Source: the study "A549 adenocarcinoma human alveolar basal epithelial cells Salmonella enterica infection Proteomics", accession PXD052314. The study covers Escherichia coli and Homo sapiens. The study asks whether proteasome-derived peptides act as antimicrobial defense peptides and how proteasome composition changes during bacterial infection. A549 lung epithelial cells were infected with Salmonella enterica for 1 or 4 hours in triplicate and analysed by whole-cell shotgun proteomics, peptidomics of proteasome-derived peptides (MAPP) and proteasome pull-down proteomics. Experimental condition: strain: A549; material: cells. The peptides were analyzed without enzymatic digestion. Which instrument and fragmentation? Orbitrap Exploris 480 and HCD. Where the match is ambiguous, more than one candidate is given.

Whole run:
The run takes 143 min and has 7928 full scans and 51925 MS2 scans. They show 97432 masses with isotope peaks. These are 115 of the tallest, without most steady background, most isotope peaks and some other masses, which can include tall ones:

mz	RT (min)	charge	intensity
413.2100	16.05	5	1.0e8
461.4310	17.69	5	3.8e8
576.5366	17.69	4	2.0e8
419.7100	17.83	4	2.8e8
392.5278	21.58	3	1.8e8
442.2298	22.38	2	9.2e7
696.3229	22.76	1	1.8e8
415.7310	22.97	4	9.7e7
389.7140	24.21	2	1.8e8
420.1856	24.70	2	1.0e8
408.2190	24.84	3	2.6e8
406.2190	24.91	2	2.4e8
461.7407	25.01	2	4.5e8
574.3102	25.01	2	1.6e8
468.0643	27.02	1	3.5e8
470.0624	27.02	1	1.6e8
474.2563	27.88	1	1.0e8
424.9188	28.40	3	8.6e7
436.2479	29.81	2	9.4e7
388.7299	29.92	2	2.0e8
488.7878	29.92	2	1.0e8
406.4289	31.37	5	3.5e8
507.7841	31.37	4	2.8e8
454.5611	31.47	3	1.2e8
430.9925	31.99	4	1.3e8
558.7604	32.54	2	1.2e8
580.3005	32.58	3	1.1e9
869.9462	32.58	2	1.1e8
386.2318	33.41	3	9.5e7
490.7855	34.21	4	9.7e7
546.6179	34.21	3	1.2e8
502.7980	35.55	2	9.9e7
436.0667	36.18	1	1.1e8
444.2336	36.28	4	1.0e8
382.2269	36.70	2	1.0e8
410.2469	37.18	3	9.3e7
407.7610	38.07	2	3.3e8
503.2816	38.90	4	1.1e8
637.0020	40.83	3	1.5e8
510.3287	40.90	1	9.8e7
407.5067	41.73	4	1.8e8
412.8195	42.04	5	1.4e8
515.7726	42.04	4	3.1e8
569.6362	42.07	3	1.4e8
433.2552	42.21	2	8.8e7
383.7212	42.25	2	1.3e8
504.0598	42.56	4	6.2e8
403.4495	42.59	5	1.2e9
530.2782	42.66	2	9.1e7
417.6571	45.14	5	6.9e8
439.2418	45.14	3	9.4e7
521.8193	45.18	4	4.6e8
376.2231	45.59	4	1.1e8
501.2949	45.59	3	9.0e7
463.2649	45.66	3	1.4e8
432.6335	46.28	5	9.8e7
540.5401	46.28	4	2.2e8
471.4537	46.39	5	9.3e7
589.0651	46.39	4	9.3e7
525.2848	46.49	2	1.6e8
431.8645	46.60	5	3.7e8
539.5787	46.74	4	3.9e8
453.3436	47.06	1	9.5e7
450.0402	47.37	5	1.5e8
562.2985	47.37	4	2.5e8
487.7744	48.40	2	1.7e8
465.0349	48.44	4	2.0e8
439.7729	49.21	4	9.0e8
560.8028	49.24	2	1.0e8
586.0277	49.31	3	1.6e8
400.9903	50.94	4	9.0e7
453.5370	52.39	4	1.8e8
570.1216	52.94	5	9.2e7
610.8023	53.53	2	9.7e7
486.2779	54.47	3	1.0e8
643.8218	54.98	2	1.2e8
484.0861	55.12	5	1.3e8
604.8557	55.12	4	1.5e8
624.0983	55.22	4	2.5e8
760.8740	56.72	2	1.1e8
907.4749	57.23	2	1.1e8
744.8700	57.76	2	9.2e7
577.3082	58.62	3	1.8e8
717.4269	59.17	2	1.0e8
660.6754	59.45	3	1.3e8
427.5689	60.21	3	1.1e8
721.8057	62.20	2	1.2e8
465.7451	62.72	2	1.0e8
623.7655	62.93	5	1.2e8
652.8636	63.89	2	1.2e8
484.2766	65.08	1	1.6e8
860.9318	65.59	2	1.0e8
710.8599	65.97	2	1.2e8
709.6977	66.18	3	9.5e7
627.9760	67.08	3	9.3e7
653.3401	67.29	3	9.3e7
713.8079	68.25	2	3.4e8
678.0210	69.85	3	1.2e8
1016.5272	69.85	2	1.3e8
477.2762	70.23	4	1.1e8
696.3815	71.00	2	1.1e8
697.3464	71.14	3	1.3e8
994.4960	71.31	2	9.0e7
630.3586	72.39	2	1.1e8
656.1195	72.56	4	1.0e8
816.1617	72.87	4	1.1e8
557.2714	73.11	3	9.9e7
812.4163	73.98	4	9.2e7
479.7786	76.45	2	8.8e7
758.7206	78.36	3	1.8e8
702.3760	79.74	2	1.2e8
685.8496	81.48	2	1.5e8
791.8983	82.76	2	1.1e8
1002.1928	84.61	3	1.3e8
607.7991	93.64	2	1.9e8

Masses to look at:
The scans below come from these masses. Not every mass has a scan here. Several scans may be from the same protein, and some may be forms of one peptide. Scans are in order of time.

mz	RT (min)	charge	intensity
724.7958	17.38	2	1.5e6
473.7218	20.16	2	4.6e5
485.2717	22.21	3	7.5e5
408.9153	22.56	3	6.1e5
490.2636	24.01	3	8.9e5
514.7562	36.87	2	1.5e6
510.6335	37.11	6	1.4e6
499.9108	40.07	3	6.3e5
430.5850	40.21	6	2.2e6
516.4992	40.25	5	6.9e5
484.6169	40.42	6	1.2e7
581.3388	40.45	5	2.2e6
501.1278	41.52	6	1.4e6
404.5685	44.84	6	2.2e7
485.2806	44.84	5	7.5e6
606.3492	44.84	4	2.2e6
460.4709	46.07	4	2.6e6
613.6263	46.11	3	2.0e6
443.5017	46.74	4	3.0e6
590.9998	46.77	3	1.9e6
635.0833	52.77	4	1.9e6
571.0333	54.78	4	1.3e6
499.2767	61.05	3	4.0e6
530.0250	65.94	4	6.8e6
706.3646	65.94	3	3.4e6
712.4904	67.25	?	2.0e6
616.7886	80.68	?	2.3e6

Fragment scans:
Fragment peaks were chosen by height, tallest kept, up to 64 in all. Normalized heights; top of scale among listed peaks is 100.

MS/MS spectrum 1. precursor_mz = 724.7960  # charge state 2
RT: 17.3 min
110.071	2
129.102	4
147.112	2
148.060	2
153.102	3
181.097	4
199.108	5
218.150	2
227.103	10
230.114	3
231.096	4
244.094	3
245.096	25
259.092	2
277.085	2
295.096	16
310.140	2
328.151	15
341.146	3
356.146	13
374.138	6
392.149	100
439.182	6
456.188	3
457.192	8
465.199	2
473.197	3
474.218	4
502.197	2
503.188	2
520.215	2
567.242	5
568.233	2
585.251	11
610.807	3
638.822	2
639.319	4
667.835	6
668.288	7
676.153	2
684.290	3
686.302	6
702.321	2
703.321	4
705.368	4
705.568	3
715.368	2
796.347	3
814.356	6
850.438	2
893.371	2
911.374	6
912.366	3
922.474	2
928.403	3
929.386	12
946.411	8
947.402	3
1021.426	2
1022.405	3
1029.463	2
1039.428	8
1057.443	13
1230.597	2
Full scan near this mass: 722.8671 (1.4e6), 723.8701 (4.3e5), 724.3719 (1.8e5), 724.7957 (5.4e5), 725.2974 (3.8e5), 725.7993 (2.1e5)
Peak annotations: 148.060 is y1, 199.108 is a2, 227.103 is b2, 230.114 is int. TQ, 231.096 is y2-CH4SO, 244.094 is int. QD, 245.096 is int. PM[+15.9949], 259.092 is int. EE, 277.085 is y2-H2O, 295.096 is y2, 328.151 is a3, 341.146 is int. DQP, 356.146 is b3, 374.138 is y3-H2O, 392.149 is y3, 439.182 is b4-H2O, 457.192 is b4, 473.197 is int. QTQD, 502.197 is y4-H2O, 567.242 is b5-H2O, 585.251 is b5, 668.288 is b6-H2O, 686.302 is b6, 796.347 is b7-H2O, 814.356 is b7, 911.374 is b8-H2O, 912.366 is b8-NH3, 928.403 is y8-CH4SO, 929.386 is b8, 1039.428 is b9-H2O, 1057.443 is b9
Suggested sequence: PEETQTQDQPM[+15.9949]E
Chance of being right: 99%
Protein: Heat shock protein HSP 90-alpha (HSP90AA1, P07900) (or a close relative)

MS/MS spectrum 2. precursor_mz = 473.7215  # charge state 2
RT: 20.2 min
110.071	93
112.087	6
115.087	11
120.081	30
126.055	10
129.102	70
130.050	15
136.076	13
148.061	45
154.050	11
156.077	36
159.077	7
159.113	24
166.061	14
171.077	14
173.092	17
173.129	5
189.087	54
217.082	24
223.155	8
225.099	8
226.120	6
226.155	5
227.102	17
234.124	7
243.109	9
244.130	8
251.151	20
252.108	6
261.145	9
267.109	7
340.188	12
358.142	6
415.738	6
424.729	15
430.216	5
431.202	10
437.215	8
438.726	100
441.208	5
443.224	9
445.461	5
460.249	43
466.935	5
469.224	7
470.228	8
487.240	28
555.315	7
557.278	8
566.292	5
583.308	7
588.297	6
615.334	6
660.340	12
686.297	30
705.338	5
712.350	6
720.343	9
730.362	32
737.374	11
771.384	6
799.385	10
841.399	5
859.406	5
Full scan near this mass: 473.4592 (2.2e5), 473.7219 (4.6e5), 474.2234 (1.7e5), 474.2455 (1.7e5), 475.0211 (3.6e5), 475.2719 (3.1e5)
Peak annotations: 130.050 is y1-H2O, 148.061 is y1, 189.087 is a2, 217.082 is b2, 261.145 is y2, 340.188 is int. PEI, 470.228 is int. EDKP, 487.240 is y4, 615.334 is y5, 686.297 is b6, 712.350 is y6-H2O, 730.362 is y6, 771.384 is a7, 799.385 is b7, 841.399 is y7-H2O, 859.406 is y7
Suggested sequence: SEDKPEIE
Chance of being right: 99%
Protein: Heat shock protein HSP 90-alpha (HSP90AA1, P07900)

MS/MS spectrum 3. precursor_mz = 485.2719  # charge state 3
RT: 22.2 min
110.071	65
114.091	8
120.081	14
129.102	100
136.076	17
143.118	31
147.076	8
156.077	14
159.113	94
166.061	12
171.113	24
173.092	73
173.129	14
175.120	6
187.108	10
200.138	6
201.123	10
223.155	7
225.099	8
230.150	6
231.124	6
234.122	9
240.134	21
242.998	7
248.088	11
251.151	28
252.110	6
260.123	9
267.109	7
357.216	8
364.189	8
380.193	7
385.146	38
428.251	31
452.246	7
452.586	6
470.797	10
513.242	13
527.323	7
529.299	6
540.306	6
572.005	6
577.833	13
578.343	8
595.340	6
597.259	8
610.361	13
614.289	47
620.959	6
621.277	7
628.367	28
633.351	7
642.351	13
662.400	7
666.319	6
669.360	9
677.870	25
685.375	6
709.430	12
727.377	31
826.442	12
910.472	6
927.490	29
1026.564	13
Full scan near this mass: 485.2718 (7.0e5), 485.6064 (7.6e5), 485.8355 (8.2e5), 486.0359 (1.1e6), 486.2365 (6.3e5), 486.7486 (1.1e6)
Peak annotations: 110.071 is imm H, 143.118 is a2, 171.113 is b2, 173.129 is int. VT-CO, 201.123 is int. VT, 230.150 is int. TK, 248.088 is y2, 252.110 is int. HN, 357.216 is int. EKV, 364.189 is y6++, 385.146 is y3, 428.251 is b4, 452.246 is y12+++, 513.242 is y4, 527.323 is b5, 577.833 is y10++, 597.259 is y5-NH3, 610.361 is b6-H2O, 614.289 is y5, 628.367 is b6, 633.351 is y11-H2O++, 642.351 is y11++, 669.360 is y12-NH3++, 677.870 is y12++, 709.430 is b7-H2O, 727.377 is y6, 826.442 is y7, 910.472 is y8-NH3, 927.490 is y8, 1026.564 is y9
Suggested sequence: VAEKVTVITKHND
Chance of being right: 99%
Protein: Heat shock protein HSP 90-alpha (HSP90AA1, P07900) (or a close relative)

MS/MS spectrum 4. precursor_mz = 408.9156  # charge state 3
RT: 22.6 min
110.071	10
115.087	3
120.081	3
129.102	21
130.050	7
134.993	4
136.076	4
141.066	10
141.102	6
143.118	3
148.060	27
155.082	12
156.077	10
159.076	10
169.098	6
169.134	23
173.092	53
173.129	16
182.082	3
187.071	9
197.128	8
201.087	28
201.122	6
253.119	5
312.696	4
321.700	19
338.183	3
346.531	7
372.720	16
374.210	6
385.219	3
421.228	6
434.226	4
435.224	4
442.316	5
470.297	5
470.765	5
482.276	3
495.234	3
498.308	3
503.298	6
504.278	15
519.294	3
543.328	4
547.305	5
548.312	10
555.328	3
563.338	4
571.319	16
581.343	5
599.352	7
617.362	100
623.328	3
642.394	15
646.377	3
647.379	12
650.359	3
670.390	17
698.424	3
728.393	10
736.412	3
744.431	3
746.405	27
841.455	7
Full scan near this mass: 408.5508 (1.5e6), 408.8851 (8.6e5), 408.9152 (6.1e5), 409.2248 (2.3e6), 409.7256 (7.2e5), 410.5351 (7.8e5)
Relative to scan 3, the neutral mass is about 229.07 Da lighter. Moved by the same mass, divided by the ion's charge: that scan's y3 to 156.077 (y1 here), y5 to 385.219 (y3 here), y6 to 498.308 (y4 here), y8 to 698.424 (y6 here), y12++ to 563.338 (y10++ here).
Peak annotations: 110.071 is imm H, 143.118 is a2, 156.077 is y1, 385.219 is y3, 498.308 is y4, 519.294 is y9-NH3++, 563.338 is y10++, 698.424 is y6
Suggested sequence: VAEKVTVITKH
Chance of being right: 85%
Protein: Heat shock protein HSP 90-alpha (HSP90AA1, P07900) (or a close relative)

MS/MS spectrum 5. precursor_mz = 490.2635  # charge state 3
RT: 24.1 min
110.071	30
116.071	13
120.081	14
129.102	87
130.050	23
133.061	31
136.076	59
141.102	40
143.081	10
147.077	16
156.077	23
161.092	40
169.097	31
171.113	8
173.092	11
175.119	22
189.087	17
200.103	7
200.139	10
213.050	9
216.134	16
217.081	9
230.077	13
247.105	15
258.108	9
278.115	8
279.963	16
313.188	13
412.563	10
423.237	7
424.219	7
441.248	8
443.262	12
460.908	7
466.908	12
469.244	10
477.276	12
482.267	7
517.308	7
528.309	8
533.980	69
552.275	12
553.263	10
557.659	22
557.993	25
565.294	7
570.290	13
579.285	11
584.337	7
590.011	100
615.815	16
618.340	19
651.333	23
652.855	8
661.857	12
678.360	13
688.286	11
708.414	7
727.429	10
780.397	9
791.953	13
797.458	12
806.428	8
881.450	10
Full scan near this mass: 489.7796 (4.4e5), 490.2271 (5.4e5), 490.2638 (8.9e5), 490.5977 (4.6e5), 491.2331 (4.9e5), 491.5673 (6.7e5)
Peak annotations: 110.071 is imm H, 130.050 is y1-NH3, 147.077 is y1, 216.134 is b2, 217.081 is y2-NH3, 443.262 is b4, 618.340 is b11++, 652.855 is b12-H2O++, 661.857 is b12++
Suggested sequence: SKNIKLGIHEDSQ
Chance of being right: 75%
Protein: Heat shock protein HSP 90-alpha (HSP90AA1, P07900), if the peptide is right

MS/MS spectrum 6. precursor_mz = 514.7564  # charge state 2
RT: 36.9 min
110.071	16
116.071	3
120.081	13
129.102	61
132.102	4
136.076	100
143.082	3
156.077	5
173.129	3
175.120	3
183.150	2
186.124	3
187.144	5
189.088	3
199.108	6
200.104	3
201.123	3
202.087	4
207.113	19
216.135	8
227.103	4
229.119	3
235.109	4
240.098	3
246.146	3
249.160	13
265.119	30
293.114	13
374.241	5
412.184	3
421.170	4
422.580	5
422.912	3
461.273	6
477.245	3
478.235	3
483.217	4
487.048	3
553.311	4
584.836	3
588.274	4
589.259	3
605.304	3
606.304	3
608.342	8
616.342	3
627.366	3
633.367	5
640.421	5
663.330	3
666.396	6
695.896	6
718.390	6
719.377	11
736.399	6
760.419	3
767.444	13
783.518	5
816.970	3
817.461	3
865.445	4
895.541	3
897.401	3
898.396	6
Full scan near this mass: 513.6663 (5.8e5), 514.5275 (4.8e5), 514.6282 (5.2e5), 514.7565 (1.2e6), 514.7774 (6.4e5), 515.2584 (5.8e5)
Peak annotations: 120.081 is imm F, 132.102 is y1, 136.076 is imm Y, 207.113 is int. FS-CO, 216.135 is int. SK, 229.119 is y2-NH3, 235.109 is int. FS, 246.146 is y2, 265.119 is a2, 293.114 is b2, 374.241 is y3, 421.170 is b3, 461.273 is y4, 477.245 is int. FSKN, 608.342 is y5, 718.390 is y6-H2O, 719.377 is y6-NH3, 736.399 is y6, 865.445 is y7
Suggested sequence: YEQFSKNI
Chance of being right: 99%
Protein: Heat shock protein HSP 90-alpha (HSP90AA1, P07900)

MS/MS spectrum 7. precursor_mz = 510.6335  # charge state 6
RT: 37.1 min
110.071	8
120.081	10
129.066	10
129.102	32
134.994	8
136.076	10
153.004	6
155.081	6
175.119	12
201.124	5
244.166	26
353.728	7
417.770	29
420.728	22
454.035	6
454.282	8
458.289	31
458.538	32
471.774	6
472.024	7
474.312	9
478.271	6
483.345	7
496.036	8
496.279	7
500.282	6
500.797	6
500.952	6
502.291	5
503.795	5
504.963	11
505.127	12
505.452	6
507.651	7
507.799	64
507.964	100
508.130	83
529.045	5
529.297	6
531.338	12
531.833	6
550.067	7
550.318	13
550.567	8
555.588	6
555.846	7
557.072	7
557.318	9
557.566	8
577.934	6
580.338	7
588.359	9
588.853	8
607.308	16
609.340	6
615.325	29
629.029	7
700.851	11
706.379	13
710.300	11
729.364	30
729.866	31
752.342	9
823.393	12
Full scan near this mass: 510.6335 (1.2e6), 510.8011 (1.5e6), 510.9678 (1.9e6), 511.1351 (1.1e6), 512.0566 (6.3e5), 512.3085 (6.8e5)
Peak annotations: 120.081 is imm F, 136.076 is imm Y, 175.119 is y1, 417.770 is y6++, 420.728 is b7++, 474.312 is y7++, 507.799 is precursor-NH3^6, 507.964 is precursor-NH3^6 13C, 508.130 is precursor-NH3^6 13C2, 531.338 is y8++, 588.359 is y9++, 615.325 is b10++
Suggested sequence: PRRAPFDLFENRKKKNNIKLYVRR
Chance of being right: 90%
Protein: Heat shock protein HSP 90-alpha (HSP90AA1, P07900)

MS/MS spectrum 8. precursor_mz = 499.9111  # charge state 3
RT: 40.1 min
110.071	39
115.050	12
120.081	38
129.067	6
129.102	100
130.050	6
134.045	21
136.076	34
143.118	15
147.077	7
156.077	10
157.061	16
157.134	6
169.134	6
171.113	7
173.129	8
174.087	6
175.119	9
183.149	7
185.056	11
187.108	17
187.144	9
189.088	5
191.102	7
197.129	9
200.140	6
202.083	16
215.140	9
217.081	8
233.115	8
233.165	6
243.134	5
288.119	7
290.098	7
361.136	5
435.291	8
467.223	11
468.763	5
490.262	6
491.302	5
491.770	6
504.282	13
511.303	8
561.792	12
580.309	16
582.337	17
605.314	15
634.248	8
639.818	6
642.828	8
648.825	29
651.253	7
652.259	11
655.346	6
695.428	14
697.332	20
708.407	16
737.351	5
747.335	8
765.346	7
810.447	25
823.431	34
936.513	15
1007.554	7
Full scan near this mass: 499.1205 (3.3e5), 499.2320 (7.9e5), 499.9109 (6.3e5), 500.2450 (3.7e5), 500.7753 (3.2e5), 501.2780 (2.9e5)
Peak annotations: 130.050 is y1-H2O, 136.076 is imm Y, 174.087 is a2, 185.056 is b2-NH3, 202.083 is b2, 290.098 is int. SSD, 361.136 is int. SSDA, 467.223 is y3, 468.763 is y7++, 504.282 is y8++, 561.792 is y9++, 580.309 is y4, 605.314 is y10++, 639.818 is y11-H2O++, 648.825 is y11++, 697.332 is y12-NH3++, 708.407 is y5, 823.431 is y6, 936.513 is y7, 1007.554 is y8
Suggested sequence: SNSSDALDKIRYE
Chance of being right: 99%
Protein: Heat shock protein HSP 90-alpha (HSP90AA1, P07900)

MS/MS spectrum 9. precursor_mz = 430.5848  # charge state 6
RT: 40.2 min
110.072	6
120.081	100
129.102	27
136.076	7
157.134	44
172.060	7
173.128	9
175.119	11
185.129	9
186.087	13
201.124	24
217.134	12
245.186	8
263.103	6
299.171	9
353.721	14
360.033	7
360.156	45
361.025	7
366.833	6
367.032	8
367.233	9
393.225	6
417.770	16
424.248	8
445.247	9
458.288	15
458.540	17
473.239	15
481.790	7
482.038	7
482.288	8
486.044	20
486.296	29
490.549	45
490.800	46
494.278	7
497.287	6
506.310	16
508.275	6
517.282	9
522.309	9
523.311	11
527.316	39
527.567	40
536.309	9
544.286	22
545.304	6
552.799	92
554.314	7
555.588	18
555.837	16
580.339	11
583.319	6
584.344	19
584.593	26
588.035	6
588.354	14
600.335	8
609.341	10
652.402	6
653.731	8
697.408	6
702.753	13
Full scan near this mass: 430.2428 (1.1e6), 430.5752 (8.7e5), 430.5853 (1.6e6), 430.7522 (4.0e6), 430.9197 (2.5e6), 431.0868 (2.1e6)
Compared with scan 7, this peptide measures about 480.29 Da lighter. Shared peaks include that scan's y1, y6++ and y9++.
Peak annotations: 120.081 is imm F, 136.076 is imm Y, 175.119 is y1, 217.134 is a2, 353.721 is y5++, 360.156 is b3, 417.770 is y6++, 445.247 is a4, 473.239 is b4, 588.354 is y9++, 652.402 is y10++, 653.731 is y15+++, 702.753 is y16+++
Suggested sequence: PFDLFENRKKKNNIKLYVRR
Chance of being right: 90%
Protein: Heat shock protein HSP 90-alpha (HSP90AA1, P07900)

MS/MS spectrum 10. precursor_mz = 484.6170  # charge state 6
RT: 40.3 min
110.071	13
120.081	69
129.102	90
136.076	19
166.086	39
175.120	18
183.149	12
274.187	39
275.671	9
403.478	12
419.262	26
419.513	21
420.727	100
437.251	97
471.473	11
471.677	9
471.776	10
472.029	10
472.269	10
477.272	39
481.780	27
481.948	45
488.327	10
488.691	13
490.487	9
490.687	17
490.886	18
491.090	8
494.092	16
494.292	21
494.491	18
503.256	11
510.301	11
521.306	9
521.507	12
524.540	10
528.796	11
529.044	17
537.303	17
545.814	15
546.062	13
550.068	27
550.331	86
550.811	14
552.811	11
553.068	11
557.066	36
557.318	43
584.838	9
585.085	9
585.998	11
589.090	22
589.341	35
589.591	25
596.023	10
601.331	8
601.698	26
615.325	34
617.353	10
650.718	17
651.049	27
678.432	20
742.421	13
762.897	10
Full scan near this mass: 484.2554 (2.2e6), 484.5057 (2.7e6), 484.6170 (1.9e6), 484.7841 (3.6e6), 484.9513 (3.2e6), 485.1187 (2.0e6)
Relative to scan 7, the neutral mass is about 156.10 Da lighter. The peaks in common include scan 7's b7++, b10++ and y1. Shifted by that mass, divided by the ion's charge: scan 7's y9++ to 510.301 (y8++ here).
Peak annotations: 120.081 is imm F, 136.076 is imm Y, 175.120 is y1, 274.187 is y2, 275.671 is y4++, 420.727 is b7++, 437.251 is y3, 472.269 is int. RAPF, 477.272 is b8++, 481.780 is precursor-NH3^6, 481.948 is precursor-NH3^6 13C, 510.301 is y8++, 550.331 is y4, 550.811 is b9++, 585.998 is b14+++, 601.698 is y14+++, 615.325 is b10++, 650.718 is y15+++, 651.049 is y15+++ 13C, 678.432 is y5, 742.421 is b18+++
Suggested sequence: PRRAPFDLFENRKKKNNIKLYVR
Chance of being right: 99%
Protein: Heat shock protein HSP 90-alpha (HSP90AA1, P07900)

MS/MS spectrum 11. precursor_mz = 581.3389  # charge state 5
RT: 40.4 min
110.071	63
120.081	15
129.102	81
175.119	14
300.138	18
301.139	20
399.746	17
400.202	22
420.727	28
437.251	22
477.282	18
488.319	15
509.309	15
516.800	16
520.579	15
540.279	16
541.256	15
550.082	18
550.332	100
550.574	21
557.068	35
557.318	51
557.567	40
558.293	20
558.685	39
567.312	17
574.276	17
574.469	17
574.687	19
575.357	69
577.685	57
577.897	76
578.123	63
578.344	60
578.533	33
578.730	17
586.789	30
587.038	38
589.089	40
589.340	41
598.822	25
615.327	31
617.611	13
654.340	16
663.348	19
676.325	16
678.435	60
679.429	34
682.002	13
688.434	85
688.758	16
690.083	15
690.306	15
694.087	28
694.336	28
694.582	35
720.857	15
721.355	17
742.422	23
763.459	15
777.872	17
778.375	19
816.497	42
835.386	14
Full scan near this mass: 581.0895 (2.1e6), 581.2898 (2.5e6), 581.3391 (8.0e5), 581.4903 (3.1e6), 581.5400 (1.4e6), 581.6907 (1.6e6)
The same neutral mass as scan 10, in a different charge state and at about the same time. Recurring here: scan 10's b7++, b10++, b18+++, y1, y3, y4 and y5.
Peak annotations: 120.081 is imm F, 175.119 is y1, 420.727 is b7++, 437.251 is y3, 550.332 is y4, 558.685 is y13+++, 578.344 is b5, 615.327 is b10++, 663.348 is b11-H2O++, 678.435 is y5, 742.422 is b18+++
Suggested sequence: PRRAPFDLFENRKKKNNIKLYVR
Chance of being right: 90%
Protein: Heat shock protein HSP 90-alpha (HSP90AA1, P07900)
Probably co-isolated: KADKDYHFKVDNDENEHQLSLRTV, charge 5, m/z 581.09; its peaks: 488.319 is y4, 558.293 is b5, 688.434 is y6, 721.355 is b6, 816.497 is y7

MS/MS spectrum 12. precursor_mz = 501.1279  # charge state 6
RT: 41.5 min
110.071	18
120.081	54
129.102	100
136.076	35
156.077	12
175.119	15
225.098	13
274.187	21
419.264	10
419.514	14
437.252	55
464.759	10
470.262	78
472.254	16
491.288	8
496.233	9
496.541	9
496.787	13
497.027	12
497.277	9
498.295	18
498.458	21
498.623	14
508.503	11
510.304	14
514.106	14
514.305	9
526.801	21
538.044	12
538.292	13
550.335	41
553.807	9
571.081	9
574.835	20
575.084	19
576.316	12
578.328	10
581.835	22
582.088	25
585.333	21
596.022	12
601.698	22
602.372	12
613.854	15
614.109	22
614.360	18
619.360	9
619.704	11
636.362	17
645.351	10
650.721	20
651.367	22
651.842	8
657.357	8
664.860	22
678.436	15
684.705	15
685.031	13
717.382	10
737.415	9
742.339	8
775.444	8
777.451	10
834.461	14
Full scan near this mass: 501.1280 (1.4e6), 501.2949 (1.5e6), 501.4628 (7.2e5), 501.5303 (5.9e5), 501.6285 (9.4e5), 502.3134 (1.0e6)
Relative to scan 10, this peptide measures about 99.07 Da heavier. Shared peaks include scan 10's y1, y2, y3, y4, y5, y8++, y14+++ and y15+++. Shifted by that mass, divided by the ion's charge: scan 10's b7++ to 470.262 (b8++ here), b8++ to 526.801 (b9++ here), b10++ to 664.860 (b11++ here), b18+++ to 775.444 (b19+++ here).
Peak annotations: 120.081 is imm F, 136.076 is imm Y, 175.119 is y1, 274.187 is y2, 437.252 is y3, 470.262 is b8++, 498.295 is precursor-NH3^6, 498.458 is precursor-NH3^6 13C, 498.623 is precursor-NH3^6 13C2, 510.304 is y8++, 526.801 is b9++, 550.335 is y4, 576.316 is b14+++, 601.698 is y14+++, 650.721 is y15+++, 664.860 is b11++, 678.436 is y5, 775.444 is b19+++
Suggested sequence: VPRRAPFDLFENRKKKNNIKLYVR
Chance of being right: 90%
Protein: Heat shock protein HSP 90-alpha (HSP90AA1, P07900)

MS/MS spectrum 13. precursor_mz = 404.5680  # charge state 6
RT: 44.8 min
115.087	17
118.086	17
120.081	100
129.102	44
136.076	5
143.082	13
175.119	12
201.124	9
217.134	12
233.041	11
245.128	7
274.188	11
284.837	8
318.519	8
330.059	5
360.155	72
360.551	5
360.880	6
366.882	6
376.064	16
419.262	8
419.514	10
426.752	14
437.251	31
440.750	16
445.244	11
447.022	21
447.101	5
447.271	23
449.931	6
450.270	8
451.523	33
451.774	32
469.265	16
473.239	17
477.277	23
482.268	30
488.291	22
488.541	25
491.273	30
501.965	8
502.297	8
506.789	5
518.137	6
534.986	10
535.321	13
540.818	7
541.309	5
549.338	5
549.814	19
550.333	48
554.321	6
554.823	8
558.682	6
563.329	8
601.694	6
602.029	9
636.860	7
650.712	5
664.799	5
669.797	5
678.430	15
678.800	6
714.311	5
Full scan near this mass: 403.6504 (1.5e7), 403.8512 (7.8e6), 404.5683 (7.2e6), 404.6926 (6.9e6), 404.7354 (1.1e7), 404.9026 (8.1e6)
Against scan 9, this peptide measures about 156.10 Da lighter. Recurring here: scan 9's b3, b4 and y1. Shifted by that mass, divided by the ion's charge: that scan's y15+++ to 601.694 (y14+++ here), y16+++ to 650.712 (y15+++ here).
Peak annotations: 120.081 is imm F, 136.076 is imm Y, 175.119 is y1, 217.134 is a2, 245.128 is b2, 274.188 is y2, 360.155 is b3, 437.251 is y3, 445.244 is a4, 473.239 is b4, 550.333 is y4, 558.682 is y13+++, 601.694 is y14+++, 602.029 is y14+++ 13C, 650.712 is y15+++, 678.430 is y5
Suggested sequence: PFDLFENRKKKNNIKLYVR
Chance of being right: 99%
Protein: Heat shock protein HSP 90-alpha (HSP90AA1, P07900)

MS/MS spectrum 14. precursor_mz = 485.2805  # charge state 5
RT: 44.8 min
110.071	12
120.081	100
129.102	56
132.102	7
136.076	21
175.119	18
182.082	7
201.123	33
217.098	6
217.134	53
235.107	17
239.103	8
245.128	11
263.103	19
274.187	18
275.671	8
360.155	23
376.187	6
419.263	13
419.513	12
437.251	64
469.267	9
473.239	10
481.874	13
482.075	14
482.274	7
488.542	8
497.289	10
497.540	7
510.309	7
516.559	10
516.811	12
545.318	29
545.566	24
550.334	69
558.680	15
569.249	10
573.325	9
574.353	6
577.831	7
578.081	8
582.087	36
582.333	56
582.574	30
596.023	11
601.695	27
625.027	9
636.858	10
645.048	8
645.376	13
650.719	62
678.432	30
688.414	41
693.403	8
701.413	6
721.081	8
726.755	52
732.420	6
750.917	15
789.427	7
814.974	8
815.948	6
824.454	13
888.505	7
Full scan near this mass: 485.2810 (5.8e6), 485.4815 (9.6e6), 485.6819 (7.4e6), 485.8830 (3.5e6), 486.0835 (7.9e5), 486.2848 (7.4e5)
Same neutral mass as scan 13, in a different charge state and at about the same time. The peaks in common include that scan's y1, y2, y3, y4, y5, y13+++, y14+++ and y15+++.
Peak annotations: 120.081 is imm F, 136.076 is imm Y, 175.119 is y1, 217.134 is a2, 235.107 is int. FD-CO, 245.128 is b2, 263.103 is int. FD, 274.187 is y2, 275.671 is y4++, 360.155 is b3, 376.187 is int. FDL, 437.251 is y3, 473.239 is b4, 481.874 is precursor-NH3^5, 482.075 is precursor-NH3^5 13C, 482.274 is precursor-NH3^5 13C2, 510.309 is y8++, 550.334 is y4, 558.680 is y13+++, 574.353 is y9++, 601.695 is y14+++, 650.719 is y15+++, 678.432 is y5, 688.414 is y16+++, 726.755 is y17+++
Suggested sequence: PFDLFENRKKKNNIKLYVR
Chance of being right: 99%
Protein: Heat shock protein HSP 90-alpha (HSP90AA1, P07900)

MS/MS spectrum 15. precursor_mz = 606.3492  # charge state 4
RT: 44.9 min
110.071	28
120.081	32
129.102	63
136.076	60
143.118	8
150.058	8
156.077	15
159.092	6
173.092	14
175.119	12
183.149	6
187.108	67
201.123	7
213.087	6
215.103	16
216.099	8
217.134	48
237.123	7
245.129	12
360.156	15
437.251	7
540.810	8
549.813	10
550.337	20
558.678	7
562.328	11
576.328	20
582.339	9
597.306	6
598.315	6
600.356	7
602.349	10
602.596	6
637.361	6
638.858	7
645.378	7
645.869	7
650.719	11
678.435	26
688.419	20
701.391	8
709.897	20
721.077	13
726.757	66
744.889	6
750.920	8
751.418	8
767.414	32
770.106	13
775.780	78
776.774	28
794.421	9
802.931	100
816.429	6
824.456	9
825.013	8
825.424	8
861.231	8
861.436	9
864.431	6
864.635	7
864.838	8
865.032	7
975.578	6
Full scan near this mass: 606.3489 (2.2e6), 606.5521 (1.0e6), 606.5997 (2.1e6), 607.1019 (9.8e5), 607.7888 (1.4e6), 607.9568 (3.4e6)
The same neutral mass as scan 14, in a different charge state and at about the same time. The peaks in common include that scan's y1, y3, y4, y5, y13+++, y15+++, y16+++ and y17+++.
Peak annotations: 120.081 is imm F, 136.076 is imm Y, 175.119 is y1, 217.134 is a2, 245.129 is b2, 360.156 is b3, 437.251 is y3, 550.337 is y4, 558.678 is y13+++, 650.719 is y15+++, 678.435 is y5, 688.419 is y16+++, 726.757 is y17+++, 775.780 is y18+++, 975.578 is y15++
Suggested sequence: PFDLFENRKKKNNIKLYVR
Chance of being right: 99%
Protein: Heat shock protein HSP 90-alpha (HSP90AA1, P07900)

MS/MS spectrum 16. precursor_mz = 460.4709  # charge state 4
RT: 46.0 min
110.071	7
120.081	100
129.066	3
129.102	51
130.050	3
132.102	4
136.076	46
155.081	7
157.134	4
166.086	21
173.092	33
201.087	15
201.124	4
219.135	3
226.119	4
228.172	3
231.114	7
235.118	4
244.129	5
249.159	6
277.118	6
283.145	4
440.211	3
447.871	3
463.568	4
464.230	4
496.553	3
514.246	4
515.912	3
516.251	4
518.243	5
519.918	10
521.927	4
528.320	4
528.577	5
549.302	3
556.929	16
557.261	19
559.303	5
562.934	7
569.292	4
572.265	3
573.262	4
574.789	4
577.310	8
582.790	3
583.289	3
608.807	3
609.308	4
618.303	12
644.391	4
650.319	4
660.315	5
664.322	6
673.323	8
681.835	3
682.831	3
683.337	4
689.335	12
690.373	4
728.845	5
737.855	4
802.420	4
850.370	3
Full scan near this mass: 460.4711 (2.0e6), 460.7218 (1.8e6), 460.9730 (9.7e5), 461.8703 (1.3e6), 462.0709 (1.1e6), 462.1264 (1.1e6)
Peak annotations: 120.081 is imm F, 136.076 is imm Y, 166.086 is y1, 173.092 is a2, 201.087 is b2, 244.129 is int. DK, 277.118 is y2-NH3, 515.912 is b12+++, 516.251 is b12+++ 13C, 618.303 is b10-H2O++, 689.335 is y10-H2O++
Suggested sequence: AEDKENYKKFYEQF
Chance of being right: 90%
Protein: Heat shock protein HSP 90-alpha (HSP90AA1, P07900)

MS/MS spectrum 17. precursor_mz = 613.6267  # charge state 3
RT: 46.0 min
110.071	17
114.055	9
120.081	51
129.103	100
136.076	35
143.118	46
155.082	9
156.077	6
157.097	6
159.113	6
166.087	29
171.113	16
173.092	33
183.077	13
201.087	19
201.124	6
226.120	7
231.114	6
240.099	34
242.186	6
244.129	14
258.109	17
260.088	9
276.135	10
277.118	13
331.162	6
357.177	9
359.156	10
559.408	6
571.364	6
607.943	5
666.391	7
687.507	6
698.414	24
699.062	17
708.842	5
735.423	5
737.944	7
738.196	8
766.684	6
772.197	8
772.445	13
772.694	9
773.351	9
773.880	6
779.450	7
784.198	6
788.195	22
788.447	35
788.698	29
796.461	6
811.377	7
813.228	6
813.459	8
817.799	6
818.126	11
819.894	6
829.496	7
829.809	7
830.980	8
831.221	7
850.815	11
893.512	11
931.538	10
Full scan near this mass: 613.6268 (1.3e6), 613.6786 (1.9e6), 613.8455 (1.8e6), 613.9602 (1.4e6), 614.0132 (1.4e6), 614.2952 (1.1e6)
Peak annotations: 120.081 is imm F, 136.076 is imm Y, 166.087 is y1, 173.092 is a2, 183.077 is b2-H2O, 201.087 is b2, 276.135 is y2-H2O, 277.118 is y2-NH3, 607.943 is precursor-NH3+++, 708.842 is b11++, 811.377 is y12-NH3++, 819.894 is y12++
Suggested sequence: AEDKENYKKFYEQF
Chance of being right: 80%
Protein: Heat shock protein HSP 90-alpha (HSP90AA1, P07900), if the peptide is right

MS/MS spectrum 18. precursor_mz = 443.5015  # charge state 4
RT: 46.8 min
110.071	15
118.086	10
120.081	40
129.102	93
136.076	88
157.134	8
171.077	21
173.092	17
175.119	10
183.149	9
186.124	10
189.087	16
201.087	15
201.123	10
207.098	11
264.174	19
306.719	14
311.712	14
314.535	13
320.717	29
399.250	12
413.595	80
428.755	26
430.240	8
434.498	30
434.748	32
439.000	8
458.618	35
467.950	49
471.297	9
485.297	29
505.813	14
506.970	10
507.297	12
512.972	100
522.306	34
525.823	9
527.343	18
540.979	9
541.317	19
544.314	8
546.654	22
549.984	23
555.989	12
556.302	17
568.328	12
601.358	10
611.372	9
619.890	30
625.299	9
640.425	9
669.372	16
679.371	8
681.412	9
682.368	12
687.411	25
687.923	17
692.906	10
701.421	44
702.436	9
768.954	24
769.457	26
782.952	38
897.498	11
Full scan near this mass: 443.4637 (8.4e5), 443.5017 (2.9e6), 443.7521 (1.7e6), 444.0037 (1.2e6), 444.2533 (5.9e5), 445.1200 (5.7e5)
Peak annotations: 136.076 is imm Y, 189.087 is y2-H2O, 201.123 is int. LS, 207.098 is y2, 264.174 is b4++, 311.712 is b5-H2O++, 320.717 is b5++, 399.250 is b3, 413.595 is b10+++, 428.755 is b7++, 439.000 is precursor-H2O++++, 467.950 is b11+++, 485.297 is b8++, 522.306 is b12+++, 527.343 is b4, 555.989 is b13+++, 611.372 is b10-NH3++, 619.890 is b10++, 640.425 is b5, 692.906 is b11-NH3++, 701.421 is b11++, 782.952 is b12++
Suggested sequence: NRKKLSELLRYYTS
Chance of being right: 99%
Protein: Heat shock protein HSP 90-alpha (HSP90AA1, P07900)

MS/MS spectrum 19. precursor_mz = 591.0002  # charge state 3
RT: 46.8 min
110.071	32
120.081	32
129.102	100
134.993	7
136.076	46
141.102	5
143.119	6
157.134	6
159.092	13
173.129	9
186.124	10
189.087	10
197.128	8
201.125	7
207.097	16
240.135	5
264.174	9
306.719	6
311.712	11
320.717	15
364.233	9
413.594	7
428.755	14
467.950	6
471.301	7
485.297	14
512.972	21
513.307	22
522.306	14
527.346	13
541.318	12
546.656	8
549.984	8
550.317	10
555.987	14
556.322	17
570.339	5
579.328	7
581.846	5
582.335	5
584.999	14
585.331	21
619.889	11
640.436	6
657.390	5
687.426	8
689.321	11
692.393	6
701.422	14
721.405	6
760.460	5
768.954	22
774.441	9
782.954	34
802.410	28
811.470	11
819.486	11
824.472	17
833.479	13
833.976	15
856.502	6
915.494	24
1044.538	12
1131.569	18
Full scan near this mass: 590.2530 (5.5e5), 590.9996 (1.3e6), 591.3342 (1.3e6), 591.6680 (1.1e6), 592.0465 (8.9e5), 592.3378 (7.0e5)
The same neutral mass as scan 18, at another charge and at about the same time. Shared peaks include that scan's b4++, b5++, b7++, b8++, b10++, b11++, b12++ and y2.
Peak annotations: 136.076 is imm Y, 173.129 is int. LS-CO, 189.087 is y2-H2O, 201.125 is int. LS, 207.097 is y2, 264.174 is b4++, 311.712 is b5-H2O++, 320.717 is b5++, 364.233 is b6++, 428.755 is b7++, 485.297 is b8++, 527.346 is b4, 584.999 is precursor-H2O+++, 585.331 is precursor-NH3+++, 619.889 is b10++, 689.321 is y5, 701.422 is b11++, 774.441 is b12-NH3++, 782.954 is b12++, 802.410 is y6, 824.472 is b13-H2O++, 833.479 is b13++, 833.976 is b13++ 13C, 856.502 is b7, 915.494 is y7, 1044.538 is y8, 1131.569 is y9
Suggested sequence: NRKKLSELLRYYTS
Chance of being right: 99%
Protein: Heat shock protein HSP 90-alpha (HSP90AA1, P07900)

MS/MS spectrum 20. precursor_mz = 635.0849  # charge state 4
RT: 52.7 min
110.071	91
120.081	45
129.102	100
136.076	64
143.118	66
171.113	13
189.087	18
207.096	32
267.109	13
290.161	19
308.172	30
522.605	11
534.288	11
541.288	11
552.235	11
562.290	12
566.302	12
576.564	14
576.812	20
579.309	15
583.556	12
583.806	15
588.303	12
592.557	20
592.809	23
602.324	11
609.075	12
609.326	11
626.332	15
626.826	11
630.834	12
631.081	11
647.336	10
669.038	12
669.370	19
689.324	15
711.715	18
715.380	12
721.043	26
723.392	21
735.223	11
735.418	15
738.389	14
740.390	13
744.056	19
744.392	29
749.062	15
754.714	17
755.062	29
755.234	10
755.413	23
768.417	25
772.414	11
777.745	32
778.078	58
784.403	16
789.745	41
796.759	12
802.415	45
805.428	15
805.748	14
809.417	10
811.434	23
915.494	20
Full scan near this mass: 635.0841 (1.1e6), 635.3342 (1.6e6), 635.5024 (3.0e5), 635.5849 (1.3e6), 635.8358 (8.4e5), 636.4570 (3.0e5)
Against scan 19, the neutral mass is about 766.33 Da heavier. Recurring here: that scan's y2, y5, y6 and y7. Moved by the same mass, divided by the ion's charge: scan 19's b4++ to 647.336 (b11++ here).
Peak annotations: 110.071 is imm H, 136.076 is imm Y, 143.118 is a2, 171.113 is b2, 189.087 is y2-H2O, 207.096 is y2, 267.109 is int. HE, 290.161 is b3-H2O, 308.172 is b3, 552.235 is b5, 579.309 is b15+++, 592.557 is y19++++, 592.809 is y19++++ 13C, 630.834 is precursor-NH3++++, 631.081 is precursor-NH3++++ 13C, 647.336 is b11++, 669.038 is b17+++, 669.370 is b17+++ 13C, 689.324 is y5, 723.392 is b18+++, 738.389 is b13-H2O++, 744.056 is y18+++, 744.392 is y18+++ 13C, 777.745 is b19+++, 778.078 is b19+++ 13C, 784.403 is y6-H2O, 789.745 is y19+++, 802.415 is y6, 811.434 is b20+++, 915.494 is y7
Suggested sequence: GIHEDSQNRKKLSELLRYYTS
Chance of being right: 99%
Protein: Heat shock protein HSP 90-alpha (HSP90AA1, P07900)

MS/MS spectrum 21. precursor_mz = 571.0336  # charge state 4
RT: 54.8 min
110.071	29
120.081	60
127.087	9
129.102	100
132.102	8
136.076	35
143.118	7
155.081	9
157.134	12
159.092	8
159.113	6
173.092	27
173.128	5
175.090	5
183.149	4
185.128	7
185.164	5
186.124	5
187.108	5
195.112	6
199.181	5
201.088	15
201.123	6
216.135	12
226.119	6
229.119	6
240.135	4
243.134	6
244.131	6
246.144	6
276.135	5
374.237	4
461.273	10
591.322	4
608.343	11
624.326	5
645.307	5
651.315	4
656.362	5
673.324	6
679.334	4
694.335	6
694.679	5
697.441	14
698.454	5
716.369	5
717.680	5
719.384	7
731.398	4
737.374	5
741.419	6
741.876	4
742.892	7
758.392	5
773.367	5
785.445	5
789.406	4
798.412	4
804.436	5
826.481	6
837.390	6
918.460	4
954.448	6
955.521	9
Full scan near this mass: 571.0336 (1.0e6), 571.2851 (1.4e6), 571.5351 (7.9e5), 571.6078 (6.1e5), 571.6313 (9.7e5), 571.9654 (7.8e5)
Against scan 6, this peptide measures about 1252.61 Da heavier. The peaks in common include that scan's y1, y2, y3, y4 and y5.
Peak annotations: 120.081 is imm F, 132.102 is y1, 136.076 is imm Y, 173.092 is a2, 201.088 is b2, 229.119 is y2-NH3, 246.144 is y2, 374.237 is y3, 461.273 is y4, 591.322 is y5-NH3, 608.343 is y5, 679.334 is b16+++, 719.384 is y6-NH3, 737.374 is y17+++, 773.367 is b12++, 789.406 is y12-NH3++, 837.390 is b13++, 954.448 is b15++
Suggested sequence: AEDKENYKKFYEQFSKNI
Chance of being right: 90%
Protein: Heat shock protein HSP 90-alpha (HSP90AA1, P07900)

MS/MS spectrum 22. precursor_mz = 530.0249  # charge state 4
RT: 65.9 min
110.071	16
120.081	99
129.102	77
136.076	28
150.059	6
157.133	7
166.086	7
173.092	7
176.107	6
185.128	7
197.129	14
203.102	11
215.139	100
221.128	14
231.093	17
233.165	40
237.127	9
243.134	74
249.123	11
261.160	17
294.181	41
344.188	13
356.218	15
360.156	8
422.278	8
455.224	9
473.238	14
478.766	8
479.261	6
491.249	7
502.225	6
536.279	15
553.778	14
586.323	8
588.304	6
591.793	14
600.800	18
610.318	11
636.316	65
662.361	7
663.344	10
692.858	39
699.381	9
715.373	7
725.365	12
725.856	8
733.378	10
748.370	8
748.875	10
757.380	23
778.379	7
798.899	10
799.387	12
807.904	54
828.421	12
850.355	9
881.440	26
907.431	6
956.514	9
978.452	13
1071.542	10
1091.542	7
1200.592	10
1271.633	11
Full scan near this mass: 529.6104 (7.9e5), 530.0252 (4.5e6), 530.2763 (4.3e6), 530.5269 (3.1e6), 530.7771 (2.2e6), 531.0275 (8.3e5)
Peak annotations: 120.081 is imm F, 136.076 is imm Y, 157.133 is int. LA-CO, 166.086 is y1, 185.128 is int. LA, 215.139 is a2, 221.128 is int. FT-CO, 233.165 is int. LF-CO, 243.134 is b2, 249.123 is int. FT, 261.160 is int. LF, 294.181 is y2, 356.218 is b3, 422.278 is y3, 478.766 is y7++, 491.249 is int. ELFT, 536.279 is y8++, 586.323 is b5-H2O, 591.793 is y9-H2O++, 600.800 is y9++, 636.316 is y10++, 692.858 is y11++, 699.381 is y5, 715.373 is b6-H2O, 733.378 is b6, 748.370 is y12-H2O++, 748.875 is y12-NH3++, 757.380 is y12++, 798.899 is y13-H2O++, 799.387 is y13-NH3++, 807.904 is y13++, 828.421 is y6, 881.440 is y14++, 956.514 is y7, 1071.542 is y8, 1200.592 is y9, 1271.633 is y10
Suggested sequence: LELFTELAEDKENYKKF
Chance of being right: 99%
Protein: Heat shock protein HSP 90-alpha (HSP90AA1, P07900)

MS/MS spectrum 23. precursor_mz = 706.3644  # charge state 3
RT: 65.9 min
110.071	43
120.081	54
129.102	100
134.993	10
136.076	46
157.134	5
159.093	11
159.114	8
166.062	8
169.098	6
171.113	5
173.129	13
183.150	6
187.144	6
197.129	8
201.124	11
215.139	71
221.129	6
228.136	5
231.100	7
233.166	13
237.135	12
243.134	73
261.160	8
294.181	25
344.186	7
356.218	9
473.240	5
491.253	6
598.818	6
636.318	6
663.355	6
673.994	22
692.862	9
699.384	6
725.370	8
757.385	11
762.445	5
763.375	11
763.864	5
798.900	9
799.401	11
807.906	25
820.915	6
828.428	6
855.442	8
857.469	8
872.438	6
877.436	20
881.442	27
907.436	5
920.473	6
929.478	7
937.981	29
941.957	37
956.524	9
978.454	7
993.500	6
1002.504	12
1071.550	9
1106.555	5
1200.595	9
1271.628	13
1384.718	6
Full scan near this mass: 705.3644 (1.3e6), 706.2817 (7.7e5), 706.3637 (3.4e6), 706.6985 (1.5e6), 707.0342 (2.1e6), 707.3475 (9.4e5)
Same neutral mass as scan 22, in a different charge state and at about the same time. Recurring here: scan 22's y8, y9, y10, y10++, y11++, y12++, y13++ and y14++.
Peak annotations: 120.081 is imm F, 136.076 is imm Y, 215.139 is a2, 231.100 is int. TE, 233.166 is int. LF-CO, 243.134 is b2, 261.160 is int. LF, 294.181 is y2, 356.218 is b3, 491.253 is int. ELFT, 636.318 is y10++, 692.862 is y11++, 699.384 is y5, 757.385 is y12++, 798.900 is y13-H2O++, 799.401 is y13-H2O++ 13C, 807.906 is y13++, 828.428 is y6, 872.438 is y14-H2O++, 881.442 is y14++, 929.478 is y15-NH3++, 937.981 is y15++, 956.524 is y7, 993.500 is y16-H2O++, 1002.504 is y16++, 1071.550 is y8, 1200.595 is y9, 1271.628 is y10, 1384.718 is y11
Suggested sequence: LELFTELAEDKENYKKF
Chance of being right: 99%
Protein: Heat shock protein HSP 90-alpha (HSP90AA1, P07900)

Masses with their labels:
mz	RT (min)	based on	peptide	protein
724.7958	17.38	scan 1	PEETQTQDQPM[+15.9949]E	HSP90AA1 (or a close relative)
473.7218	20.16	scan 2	SEDKPEIE	HSP90AA1
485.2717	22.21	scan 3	VAEKVTVITKHND	HSP90AA1 (or a close relative)
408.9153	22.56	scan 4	VAEKVTVITKH	HSP90AA1 (or a close relative)
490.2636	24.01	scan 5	SKNIKLGIHEDSQ (uncertain)	HSP90AA1, if the peptide is right
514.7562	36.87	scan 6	YEQFSKNI	HSP90AA1
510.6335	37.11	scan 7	PRRAPFDLFENRKKKNNIKLYVRR	HSP90AA1
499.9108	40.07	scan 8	SNSSDALDKIRYE	HSP90AA1
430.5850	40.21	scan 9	PFDLFENRKKKNNIKLYVRR	HSP90AA1
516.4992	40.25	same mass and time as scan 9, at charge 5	PFDLFENRKKKNNIKLYVRR	HSP90AA1
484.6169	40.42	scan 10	PRRAPFDLFENRKKKNNIKLYVR	HSP90AA1
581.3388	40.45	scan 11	PRRAPFDLFENRKKKNNIKLYVR	HSP90AA1
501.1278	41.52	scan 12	VPRRAPFDLFENRKKKNNIKLYVR	HSP90AA1
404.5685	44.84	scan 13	PFDLFENRKKKNNIKLYVR	HSP90AA1
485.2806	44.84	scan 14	PFDLFENRKKKNNIKLYVR	HSP90AA1
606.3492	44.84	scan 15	PFDLFENRKKKNNIKLYVR	HSP90AA1
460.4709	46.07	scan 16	AEDKENYKKFYEQF	HSP90AA1
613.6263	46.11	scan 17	AEDKENYKKFYEQF (uncertain)	HSP90AA1, if the peptide is right
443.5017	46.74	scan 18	NRKKLSELLRYYTS	HSP90AA1
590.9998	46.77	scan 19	NRKKLSELLRYYTS	HSP90AA1
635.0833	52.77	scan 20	GIHEDSQNRKKLSELLRYYTS	HSP90AA1
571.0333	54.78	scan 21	AEDKENYKKFYEQFSKNI	HSP90AA1
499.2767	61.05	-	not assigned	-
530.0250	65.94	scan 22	LELFTELAEDKENYKKF	HSP90AA1
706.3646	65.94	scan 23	LELFTELAEDKENYKKF	HSP90AA1
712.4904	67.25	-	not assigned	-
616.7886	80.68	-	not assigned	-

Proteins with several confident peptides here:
- Scans 1, 2, 3, 4, 6, 7, 8, 9, 10, 11, 12, 13, 14, 15, 16, 18, 19, 20, 21, 22 and 23: 16 peptides of Heat shock protein HSP 90-alpha (HSP90AA1, P07900). These scans cover residues 2-13, 50-62, 144-156, 252-259, 343-367, 421-445 and 448-468 of its 732 residues. 3 of the peptides could also come from a close relative. Scans 5 and 17 may belong here too.